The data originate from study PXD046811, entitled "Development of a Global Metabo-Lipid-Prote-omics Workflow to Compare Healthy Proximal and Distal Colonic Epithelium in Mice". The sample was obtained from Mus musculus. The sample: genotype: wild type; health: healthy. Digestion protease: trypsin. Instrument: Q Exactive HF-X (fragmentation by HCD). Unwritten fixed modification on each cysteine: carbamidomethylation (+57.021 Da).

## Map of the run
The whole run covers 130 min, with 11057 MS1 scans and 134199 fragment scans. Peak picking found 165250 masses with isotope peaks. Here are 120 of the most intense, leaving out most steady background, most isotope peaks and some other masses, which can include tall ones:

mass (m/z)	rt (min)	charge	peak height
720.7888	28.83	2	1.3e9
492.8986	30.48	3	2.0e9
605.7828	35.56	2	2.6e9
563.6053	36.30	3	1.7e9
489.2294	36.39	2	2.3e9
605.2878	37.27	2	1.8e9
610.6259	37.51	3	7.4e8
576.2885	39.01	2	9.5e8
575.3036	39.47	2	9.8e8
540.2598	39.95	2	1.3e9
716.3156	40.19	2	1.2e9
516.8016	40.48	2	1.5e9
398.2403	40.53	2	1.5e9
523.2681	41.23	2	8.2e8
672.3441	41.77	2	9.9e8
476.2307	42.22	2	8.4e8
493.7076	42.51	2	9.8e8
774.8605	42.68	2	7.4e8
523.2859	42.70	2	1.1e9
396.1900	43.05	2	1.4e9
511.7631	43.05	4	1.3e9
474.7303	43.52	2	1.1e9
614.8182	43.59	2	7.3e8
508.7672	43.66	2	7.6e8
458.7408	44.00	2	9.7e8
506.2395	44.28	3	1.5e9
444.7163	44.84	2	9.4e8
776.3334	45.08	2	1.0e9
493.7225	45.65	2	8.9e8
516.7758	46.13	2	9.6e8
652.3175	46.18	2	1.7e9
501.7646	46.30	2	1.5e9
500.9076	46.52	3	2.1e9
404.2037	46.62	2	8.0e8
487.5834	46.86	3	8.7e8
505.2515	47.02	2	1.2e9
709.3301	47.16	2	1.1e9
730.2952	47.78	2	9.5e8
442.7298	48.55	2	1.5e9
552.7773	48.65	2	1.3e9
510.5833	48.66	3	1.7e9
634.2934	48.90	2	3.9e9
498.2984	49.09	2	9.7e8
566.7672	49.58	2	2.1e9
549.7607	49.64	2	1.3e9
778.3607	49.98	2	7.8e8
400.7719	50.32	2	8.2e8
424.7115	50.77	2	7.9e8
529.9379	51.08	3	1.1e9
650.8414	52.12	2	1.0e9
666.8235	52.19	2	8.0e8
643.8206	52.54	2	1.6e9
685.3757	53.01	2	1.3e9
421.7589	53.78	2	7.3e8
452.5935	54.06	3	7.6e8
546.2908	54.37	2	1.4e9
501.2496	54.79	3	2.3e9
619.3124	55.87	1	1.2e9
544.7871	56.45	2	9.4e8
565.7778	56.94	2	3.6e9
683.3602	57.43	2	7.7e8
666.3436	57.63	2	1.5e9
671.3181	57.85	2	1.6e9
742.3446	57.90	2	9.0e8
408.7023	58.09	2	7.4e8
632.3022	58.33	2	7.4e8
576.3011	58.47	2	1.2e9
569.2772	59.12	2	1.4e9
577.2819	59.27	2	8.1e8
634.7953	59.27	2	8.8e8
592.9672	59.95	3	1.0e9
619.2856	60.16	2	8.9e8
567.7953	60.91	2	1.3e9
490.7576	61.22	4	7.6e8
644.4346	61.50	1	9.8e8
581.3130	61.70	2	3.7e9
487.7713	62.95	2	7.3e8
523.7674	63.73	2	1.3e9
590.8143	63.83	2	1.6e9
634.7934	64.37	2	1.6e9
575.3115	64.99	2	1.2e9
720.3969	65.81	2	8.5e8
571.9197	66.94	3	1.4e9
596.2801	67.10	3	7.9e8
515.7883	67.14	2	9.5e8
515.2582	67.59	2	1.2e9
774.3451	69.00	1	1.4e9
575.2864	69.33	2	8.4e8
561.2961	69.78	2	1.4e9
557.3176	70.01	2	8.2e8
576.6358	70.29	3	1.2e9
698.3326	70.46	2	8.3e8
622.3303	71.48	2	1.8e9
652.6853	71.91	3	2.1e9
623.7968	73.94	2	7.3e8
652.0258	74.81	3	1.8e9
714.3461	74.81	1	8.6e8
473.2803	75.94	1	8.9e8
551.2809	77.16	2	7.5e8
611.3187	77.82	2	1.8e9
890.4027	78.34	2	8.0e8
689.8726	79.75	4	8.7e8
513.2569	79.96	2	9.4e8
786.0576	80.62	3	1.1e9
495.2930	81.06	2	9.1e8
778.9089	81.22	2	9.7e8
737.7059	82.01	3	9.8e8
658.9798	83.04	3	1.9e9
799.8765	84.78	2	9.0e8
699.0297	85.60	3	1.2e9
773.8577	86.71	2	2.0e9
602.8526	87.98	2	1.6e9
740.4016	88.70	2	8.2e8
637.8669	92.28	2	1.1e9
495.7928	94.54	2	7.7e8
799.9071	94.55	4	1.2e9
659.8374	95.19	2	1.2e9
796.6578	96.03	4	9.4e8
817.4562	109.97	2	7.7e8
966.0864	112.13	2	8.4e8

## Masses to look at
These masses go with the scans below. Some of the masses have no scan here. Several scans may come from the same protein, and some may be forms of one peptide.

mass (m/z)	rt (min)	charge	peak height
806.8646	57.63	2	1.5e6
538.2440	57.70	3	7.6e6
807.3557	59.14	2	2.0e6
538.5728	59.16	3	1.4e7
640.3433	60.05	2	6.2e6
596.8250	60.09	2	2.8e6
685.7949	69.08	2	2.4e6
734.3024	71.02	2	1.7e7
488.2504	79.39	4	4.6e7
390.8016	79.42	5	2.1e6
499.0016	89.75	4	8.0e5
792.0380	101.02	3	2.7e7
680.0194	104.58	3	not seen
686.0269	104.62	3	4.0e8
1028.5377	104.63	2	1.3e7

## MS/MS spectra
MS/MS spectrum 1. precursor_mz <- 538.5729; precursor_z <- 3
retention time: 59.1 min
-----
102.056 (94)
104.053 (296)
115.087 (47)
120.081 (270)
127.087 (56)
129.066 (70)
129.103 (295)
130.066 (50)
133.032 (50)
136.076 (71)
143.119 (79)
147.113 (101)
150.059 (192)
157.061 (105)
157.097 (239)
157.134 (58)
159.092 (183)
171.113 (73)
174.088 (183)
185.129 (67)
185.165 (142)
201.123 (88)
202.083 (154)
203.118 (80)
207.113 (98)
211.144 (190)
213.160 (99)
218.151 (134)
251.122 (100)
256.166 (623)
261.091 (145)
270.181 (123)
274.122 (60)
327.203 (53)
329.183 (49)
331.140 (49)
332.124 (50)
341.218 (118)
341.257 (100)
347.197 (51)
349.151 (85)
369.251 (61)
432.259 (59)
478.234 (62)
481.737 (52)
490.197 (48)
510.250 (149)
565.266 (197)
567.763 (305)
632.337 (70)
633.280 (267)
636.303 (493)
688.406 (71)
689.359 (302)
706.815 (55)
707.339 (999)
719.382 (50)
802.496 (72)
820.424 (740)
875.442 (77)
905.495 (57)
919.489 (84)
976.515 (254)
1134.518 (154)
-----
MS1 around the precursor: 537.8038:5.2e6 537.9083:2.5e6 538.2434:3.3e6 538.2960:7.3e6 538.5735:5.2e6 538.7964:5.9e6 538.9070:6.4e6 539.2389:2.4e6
Labelled peaks: 147.113 = y1 +K, 432.259 = y3 +ER, 632.337 = y5 +AE, 689.359 = y6 +G, 875.442 = y7 +W, 481.737 = y8^2 +S, 510.250 = y9^2 +G, 1134.518 = y10 +N(+0.98), 567.763 = y10^2, 633.280 = y11^2 +M, 706.815 = y12^2 +F, 202.083 = b2 +NS, 349.151 = b3 +F, 129.103 = y1-H2O, 331.140 = b3-H2O, 332.124 = b3-NH3, 174.088 = a2, 102.056 = immonium E, 104.053 = immonium M, 120.081 = immonium F, 159.092 = immonium W
Assignment: NSFMN(+0.98)GSWGAEERK (secure, 99%)

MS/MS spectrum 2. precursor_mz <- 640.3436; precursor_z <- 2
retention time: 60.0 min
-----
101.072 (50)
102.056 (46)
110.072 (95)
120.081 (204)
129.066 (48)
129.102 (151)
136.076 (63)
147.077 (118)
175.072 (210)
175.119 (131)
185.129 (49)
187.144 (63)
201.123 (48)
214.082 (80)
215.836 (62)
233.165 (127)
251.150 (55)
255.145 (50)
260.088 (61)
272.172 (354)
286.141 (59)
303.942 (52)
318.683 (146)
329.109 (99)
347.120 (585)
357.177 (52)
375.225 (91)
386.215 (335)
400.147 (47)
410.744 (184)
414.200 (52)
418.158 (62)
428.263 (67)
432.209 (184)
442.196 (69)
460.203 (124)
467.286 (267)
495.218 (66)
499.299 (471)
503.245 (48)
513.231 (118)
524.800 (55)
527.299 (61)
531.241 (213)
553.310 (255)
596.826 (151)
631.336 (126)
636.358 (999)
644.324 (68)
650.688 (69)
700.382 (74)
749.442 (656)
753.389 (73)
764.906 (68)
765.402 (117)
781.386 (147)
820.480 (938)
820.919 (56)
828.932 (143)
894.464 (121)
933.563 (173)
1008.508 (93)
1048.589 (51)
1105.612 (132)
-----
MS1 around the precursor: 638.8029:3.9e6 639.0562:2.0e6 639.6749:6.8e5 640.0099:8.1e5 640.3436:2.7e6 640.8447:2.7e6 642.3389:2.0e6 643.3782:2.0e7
Labelled peaks: 175.119 = y1 +R, 272.172 = y2 +P, 386.215 = y3 +N, 499.299 = y4 +L, 636.358 = y5 +H, 749.442 = y6 +L, 375.225 = y6^2, 820.480 = y7 +A, 410.744 = y7^2, 933.563 = y8 +I, 467.286 = y8^2, 1048.589 = y9 +D, 524.800 = y9^2, 1105.612 = y10 +G, 553.310 = y10^2, 596.826 = y11^2 +S, 175.072 = b2 +SS, 347.120 = b4 +GD, 460.203 = b5 +I, 531.241 = b6 +A, 644.324 = b7 +L, 781.386 = b8 +H, 894.464 = b9 +L, 1008.508 = b10 +N, 255.145 = y2-NH3, 214.082 = b3-H2O, 329.109 = b4-H2O, 442.196 = b5-H2O, 513.231 = b6-H2O, 147.077 = a2, 432.209 = a5, 503.245 = a6, 753.389 = a8, 631.336 = parent-H2O^2, 185.129 = int IA, 251.150 = int LH, 260.088 = int SGD, 286.141 = int GDI, 357.177 = int GDIA, 110.072 = immonium H
Assignment: SSGDIALHLNPR (secure, 99%)

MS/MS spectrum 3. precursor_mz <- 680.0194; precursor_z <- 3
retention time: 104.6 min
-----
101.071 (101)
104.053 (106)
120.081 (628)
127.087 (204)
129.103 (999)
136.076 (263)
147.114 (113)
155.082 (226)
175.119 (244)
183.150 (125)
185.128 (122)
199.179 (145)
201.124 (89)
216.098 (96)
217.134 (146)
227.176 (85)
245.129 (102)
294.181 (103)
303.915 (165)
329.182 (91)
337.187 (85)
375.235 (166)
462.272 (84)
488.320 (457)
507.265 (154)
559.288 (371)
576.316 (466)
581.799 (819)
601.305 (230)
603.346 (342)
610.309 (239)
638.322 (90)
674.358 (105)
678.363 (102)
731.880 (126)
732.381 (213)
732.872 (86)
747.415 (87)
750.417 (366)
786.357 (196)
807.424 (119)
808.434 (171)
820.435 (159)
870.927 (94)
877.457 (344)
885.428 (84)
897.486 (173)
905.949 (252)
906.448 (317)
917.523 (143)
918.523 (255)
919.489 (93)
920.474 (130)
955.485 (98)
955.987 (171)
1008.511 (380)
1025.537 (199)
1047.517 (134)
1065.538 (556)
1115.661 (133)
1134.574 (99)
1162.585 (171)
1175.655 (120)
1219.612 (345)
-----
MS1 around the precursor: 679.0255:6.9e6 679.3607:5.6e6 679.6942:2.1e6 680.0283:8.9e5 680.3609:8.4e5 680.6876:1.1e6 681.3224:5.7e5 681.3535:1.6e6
Labelled peaks: no ion series assigned
Assignment: no confident match

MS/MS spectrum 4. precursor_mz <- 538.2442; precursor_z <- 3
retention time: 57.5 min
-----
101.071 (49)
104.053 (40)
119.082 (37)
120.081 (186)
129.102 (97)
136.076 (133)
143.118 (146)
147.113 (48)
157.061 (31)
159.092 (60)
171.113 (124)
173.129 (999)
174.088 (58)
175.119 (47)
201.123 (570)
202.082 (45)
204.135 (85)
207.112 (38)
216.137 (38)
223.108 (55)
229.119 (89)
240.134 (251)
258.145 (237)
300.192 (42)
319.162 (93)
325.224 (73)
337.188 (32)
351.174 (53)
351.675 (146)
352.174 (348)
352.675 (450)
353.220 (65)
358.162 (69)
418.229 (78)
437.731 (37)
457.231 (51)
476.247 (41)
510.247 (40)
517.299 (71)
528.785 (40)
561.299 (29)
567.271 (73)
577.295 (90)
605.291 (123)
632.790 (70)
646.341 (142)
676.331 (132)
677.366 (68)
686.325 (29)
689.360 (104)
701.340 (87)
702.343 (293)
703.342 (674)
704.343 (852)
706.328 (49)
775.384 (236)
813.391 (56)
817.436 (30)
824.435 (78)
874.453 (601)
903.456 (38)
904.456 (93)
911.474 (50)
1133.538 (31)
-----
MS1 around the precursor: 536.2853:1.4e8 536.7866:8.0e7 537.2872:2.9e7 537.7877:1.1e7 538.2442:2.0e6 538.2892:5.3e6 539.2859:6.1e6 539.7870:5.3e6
Compared with scan 1, the neutral mass is about 0.99 Da lighter. Shared peaks include scan 1's b2, y1, y6 and y9^2. Moved by the same mass, divided by the ion's charge: that scan's y10 to 1133.538, y10^2 to 567.271, y11^2 to 632.790, y12^2 to 706.328.
Labelled peaks: 147.113 = y1 +K, 561.299 = y4 +EER, 689.360 = y6 +GA, 510.247 = y9^2 +GSW, 1133.538 = y10 +N, 567.271 = y10^2, 632.790 = y11^2 +M, 706.328 = y12^2 +F, 202.082 = b2 +NS, 129.102 = y1-H2O, 174.088 = a2, 104.053 = immonium M, 120.081 = immonium F, 159.092 = immonium W
Assignment: NSFMNGSWGAEERK (probable, 90%)

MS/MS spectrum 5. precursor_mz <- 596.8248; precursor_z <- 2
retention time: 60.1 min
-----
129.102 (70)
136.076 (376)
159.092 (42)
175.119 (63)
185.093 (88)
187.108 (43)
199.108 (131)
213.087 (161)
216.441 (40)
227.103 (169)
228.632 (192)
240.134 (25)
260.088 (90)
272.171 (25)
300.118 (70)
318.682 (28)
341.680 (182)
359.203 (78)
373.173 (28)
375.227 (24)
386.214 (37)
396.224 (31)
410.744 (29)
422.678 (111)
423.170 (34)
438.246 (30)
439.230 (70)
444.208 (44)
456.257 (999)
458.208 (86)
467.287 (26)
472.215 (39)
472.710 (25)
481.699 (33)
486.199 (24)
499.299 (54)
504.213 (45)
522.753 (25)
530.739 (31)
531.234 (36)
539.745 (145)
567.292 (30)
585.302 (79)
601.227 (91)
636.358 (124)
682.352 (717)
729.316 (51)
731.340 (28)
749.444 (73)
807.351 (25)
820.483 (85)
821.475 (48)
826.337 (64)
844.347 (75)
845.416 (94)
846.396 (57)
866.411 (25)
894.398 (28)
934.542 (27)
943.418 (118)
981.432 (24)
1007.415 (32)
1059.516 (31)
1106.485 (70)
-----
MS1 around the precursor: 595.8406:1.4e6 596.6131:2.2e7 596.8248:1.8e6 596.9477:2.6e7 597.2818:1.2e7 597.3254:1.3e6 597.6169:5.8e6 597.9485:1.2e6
Against scan 2, the neutral mass is about 87.04 Da lighter. The peaks in common include that scan's y3, y4, y5, y6, y6^2, y7, y7^2 and y8^2. Shifted by that mass: that scan's b4 to 260.088 (b3 here), b5 to 373.173 (b4 here), b6 to 444.208 (b5 here).
Labelled peaks: 175.119 = y1 +R, 272.171 = y2 +P, 386.214 = y3 +N, 499.299 = y4 +L, 636.358 = y5 +H, 318.682 = y5^2, 749.444 = y6 +L, 375.227 = y6^2, 820.483 = y7 +A, 410.744 = y7^2, 467.287 = y8^2 +I, 260.088 = b3 +SGD, 373.173 = b4 +I, 444.208 = b5 +A
Assignment: SGDIALHLNPR (probable, 90%)

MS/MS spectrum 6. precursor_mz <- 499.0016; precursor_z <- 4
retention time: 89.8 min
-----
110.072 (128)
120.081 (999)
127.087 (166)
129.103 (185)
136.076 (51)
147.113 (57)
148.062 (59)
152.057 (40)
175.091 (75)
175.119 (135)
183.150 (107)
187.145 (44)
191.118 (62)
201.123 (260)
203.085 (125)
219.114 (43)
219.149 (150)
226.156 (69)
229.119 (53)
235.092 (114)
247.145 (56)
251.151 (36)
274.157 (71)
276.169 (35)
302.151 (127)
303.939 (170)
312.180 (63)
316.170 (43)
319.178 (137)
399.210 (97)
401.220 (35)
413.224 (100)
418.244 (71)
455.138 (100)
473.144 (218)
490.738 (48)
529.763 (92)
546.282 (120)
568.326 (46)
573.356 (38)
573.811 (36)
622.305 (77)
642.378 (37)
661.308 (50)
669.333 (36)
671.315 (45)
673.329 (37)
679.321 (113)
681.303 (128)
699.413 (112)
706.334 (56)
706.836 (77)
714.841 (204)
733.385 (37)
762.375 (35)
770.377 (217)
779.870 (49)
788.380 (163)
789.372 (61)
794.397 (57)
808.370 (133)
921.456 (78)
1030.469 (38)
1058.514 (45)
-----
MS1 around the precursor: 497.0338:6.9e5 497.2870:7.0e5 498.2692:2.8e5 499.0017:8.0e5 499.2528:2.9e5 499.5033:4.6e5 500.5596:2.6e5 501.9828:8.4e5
Labelled peaks: 175.119 = y1 +R, 312.180 = y2 +H, 399.210 = y3 +S, 546.282 = y4 +F, 661.308 = y5 +D, 808.370 = y6 +F, 921.456 = y7 +L, 1058.514 = y8 +H, 529.763 = y8^2, 622.305 = y10^2 +GQ, 679.321 = y11^2 +N, 714.841 = y12^2 +A, 788.380 = y13^2 +F, 319.178 = b2 +FK(+43.01), 418.244 = b3 +V, 706.334 = y12-NH3^2, 779.870 = y13-NH3^2, 302.151 = b2-NH3, 401.220 = b3-NH3, 274.157 = b4-H2O^2, 789.372 = b13-NH3^2, 191.118 = int FA-CO, 219.114 = int FA, 219.149 = int VF-CO, 247.145 = int VF, 251.151 = int HL, 110.072 = immonium H, 120.081 = immonium F, 706.836 = y12-NH3^2 isotope
Assignment: FK(+43.01)VFANGQHLFDFSHR (uncertain, 60%); alternatively (+43.01)-FKVFANGQHLFDFSHR (outside chance, 30%)
Positional isomers that this scan does not fully resolve.

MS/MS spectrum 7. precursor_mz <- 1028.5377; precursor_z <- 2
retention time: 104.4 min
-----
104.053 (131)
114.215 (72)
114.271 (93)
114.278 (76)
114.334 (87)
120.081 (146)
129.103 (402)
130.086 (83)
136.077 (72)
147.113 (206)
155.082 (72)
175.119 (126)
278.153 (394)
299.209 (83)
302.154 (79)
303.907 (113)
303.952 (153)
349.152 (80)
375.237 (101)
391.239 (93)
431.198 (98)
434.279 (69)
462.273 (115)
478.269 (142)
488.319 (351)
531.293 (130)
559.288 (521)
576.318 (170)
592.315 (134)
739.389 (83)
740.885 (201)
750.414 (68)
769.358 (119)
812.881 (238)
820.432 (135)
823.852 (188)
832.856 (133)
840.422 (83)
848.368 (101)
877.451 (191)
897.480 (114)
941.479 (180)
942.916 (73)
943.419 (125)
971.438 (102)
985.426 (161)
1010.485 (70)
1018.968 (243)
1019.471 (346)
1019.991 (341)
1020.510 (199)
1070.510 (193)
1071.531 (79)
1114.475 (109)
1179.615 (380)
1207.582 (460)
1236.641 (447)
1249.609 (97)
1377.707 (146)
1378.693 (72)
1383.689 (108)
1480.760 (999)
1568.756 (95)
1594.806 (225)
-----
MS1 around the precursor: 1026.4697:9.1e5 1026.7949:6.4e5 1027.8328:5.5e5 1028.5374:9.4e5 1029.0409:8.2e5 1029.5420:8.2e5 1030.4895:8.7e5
Labelled peaks: 175.119 = y1 +R, 375.237 = y3 +SI, 488.319 = y4 +L, 750.414 = y6 +FD, 897.480 = y7 +F, 1179.615 = y10 +PGQ, 1236.641 = y11 +G, 1383.689 = y12 +F, 1480.760 = y13 +P, 740.885 = y13^2, 1594.806 = y14 +N, 299.209 = b3 +KVA, 462.273 = b4 +Y, 576.318 = b5 +N, 820.432 = b7 +PF, 877.451 = b8 +G, 1568.756 = b14, 941.479 = b17^2 +LSI, 559.288 = b5-NH3, 434.279 = a4, 155.082 = int GP, 349.152 = int AYN, 120.081 = immonium F, 136.077 = immonium Y
Assignment: KVAYNPFGPGQFFDLSIR (secure, 99%)

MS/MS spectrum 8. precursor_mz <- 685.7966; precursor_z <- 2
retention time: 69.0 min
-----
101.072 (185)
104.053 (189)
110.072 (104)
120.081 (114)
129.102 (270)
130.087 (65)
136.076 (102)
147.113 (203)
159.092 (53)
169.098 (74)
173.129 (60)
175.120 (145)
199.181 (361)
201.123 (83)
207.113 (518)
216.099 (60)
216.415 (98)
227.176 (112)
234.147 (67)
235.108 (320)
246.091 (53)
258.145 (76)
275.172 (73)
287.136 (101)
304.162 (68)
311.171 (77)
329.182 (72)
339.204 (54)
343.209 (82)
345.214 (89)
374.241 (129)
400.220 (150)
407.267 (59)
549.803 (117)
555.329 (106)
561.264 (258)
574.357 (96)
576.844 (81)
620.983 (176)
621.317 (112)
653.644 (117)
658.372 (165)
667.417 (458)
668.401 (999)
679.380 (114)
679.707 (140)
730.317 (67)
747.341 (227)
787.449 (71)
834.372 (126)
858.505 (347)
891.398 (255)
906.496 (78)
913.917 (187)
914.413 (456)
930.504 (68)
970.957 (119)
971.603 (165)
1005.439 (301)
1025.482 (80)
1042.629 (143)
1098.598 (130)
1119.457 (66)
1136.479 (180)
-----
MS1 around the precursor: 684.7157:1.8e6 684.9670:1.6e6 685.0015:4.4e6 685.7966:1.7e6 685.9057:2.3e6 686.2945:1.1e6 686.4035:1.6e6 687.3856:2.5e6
Labelled peaks: 175.120 = y1 +R, 304.162 = y2 +E, 561.264 = y5 +GAE, 747.341 = y6 +W, 834.372 = y7 +S, 891.398 = y8 +G, 1005.439 = y9 +N, 1136.479 = y10 +M, 235.108 = b2 +SF, 287.136 = y2-NH3, 730.317 = y6-NH3, 1119.457 = y10-NH3, 207.113 = a2, 104.053 = immonium M, 120.081 = immonium F, 159.092 = immonium W
Assignment: SFMNGSWGAEER (secure, 99%)

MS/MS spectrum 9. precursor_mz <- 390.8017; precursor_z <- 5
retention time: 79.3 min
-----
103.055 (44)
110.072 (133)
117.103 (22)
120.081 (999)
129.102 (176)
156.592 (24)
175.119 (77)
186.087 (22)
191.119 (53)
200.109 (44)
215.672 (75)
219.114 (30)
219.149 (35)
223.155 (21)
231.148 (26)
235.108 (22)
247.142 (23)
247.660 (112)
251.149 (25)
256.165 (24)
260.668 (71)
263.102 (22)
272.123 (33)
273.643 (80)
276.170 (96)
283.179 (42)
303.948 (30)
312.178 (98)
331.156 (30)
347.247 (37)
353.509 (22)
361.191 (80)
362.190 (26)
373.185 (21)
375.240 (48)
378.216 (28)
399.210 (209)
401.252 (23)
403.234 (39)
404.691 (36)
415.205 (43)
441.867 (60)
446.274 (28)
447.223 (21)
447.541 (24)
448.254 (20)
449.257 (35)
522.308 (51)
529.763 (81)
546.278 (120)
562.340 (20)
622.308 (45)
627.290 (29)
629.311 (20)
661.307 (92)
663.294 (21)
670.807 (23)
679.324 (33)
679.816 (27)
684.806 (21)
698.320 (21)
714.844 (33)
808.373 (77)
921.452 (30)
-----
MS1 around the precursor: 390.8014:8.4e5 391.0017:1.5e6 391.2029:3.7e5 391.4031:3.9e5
Labelled peaks: 175.119 = y1 +R, 312.178 = y2 +H, 156.592 = y2^2, 399.210 = y3 +S, 200.109 = y3^2, 546.278 = y4 +F, 273.643 = y4^2, 661.307 = y5 +D, 331.156 = y5^2, 808.373 = y6 +F, 404.691 = y6^2, 921.452 = y7 +L, 529.763 = y8^2 +H, 353.509 = y8^3, 622.308 = y10^2 +GQ, 415.205 = y10^3, 679.324 = y11^2 +N, 714.844 = y12^2 +A, 276.170 = b2 +FK, 375.240 = b3 +V, 522.308 = b4 +F, 670.807 = y11-NH3^2, 347.247 = a3, 186.087 = int AN, 191.119 = int FA-CO, 219.114 = int FA, 219.149 = int VF-CO, 223.155 = int HL-CO, 235.108 = int FS, 247.142 = int VF, 251.149 = int HL, 263.102 = int FD, 446.274 = int KVFA, 110.072 = immonium H, 120.081 = immonium F
Assignment: FKVFANGQHLFDFSHR (secure, 99%)

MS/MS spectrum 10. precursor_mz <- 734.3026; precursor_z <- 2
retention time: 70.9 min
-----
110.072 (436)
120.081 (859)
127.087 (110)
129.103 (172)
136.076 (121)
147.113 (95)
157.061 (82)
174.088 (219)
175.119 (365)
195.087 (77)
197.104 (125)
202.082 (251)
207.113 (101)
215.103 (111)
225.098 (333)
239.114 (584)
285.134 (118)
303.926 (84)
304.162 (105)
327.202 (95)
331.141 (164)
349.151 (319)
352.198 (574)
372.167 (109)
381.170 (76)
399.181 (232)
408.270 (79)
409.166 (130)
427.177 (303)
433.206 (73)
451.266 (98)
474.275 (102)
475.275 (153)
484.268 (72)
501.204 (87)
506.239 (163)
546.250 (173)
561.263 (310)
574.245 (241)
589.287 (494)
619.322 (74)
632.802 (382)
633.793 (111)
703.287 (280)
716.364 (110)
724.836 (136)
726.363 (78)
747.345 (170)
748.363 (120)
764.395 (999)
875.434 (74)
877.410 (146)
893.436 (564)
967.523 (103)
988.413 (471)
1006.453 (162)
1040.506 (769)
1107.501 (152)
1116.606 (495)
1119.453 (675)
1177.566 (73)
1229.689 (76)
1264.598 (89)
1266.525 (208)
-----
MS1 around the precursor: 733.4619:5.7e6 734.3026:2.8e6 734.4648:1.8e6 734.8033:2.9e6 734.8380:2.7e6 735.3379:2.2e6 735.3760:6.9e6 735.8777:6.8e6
Compared with scan 8, this peptide measures about 97.01 Da heavier. Shared peaks include that scan's y1, y2, y5 and y6. Moved by the same mass: that scan's y8 to 988.413 (y9 here).
Labelled peaks: 175.119 = y1 +R, 304.162 = y2 +E, 433.206 = y3 +E, 561.263 = y5 +GA, 747.345 = y6 +W, 988.413 = y9 +N(-17.03)GS, 1119.453 = y10 +M, 1266.525 = y11 +F, 202.082 = b2 +NS, 349.151 = b3 +F, 331.141 = b3-H2O, 174.088 = a2, 120.081 = immonium F
Assignment: NSFMN(-17.03)GSWGAEER (favoured, 70%)

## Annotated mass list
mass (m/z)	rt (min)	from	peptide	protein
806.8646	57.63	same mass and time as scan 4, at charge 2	NSFMNGSWGAEERK	Lgals4
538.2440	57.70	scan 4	NSFMNGSWGAEERK	Lgals4
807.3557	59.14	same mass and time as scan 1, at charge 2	NSFMN(+0.98)GSWGAEERK	Lgals4
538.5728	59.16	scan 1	NSFMN(+0.98)GSWGAEERK	Lgals4
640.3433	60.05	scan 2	SSGDIALHLNPR	Lgals4
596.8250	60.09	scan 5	SGDIALHLNPR	Lgals4
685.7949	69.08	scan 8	SFMNGSWGAEER	Lgals4
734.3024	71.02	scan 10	NSFMN(-17.03)GSWGAEER (uncertain)	Lgals4, if the peptide is right
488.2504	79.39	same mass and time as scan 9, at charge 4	FKVFANGQHLFDFSHR	Lgals4
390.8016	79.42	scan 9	FKVFANGQHLFDFSHR	Lgals4
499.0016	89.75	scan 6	FK(+43.01)VFANGQHLFDFSHR (site uncertain)	Lgals4
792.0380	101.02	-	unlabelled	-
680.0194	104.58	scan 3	unlabelled	-
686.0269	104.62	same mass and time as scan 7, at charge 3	KVAYNPFGPGQFFDLSIR	Lgals4
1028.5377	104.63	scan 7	KVAYNPFGPGQFFDLSIR	Lgals4

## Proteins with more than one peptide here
- Scans 1, 2, 4, 5, 6, 7, 8 and 9: 6 peptides of Galectin-4 (Lgals4, Q8K419). These scans cover residues 233-244, 252-282 and 288-303 of its 326 residues. Scan 10 may belong here too.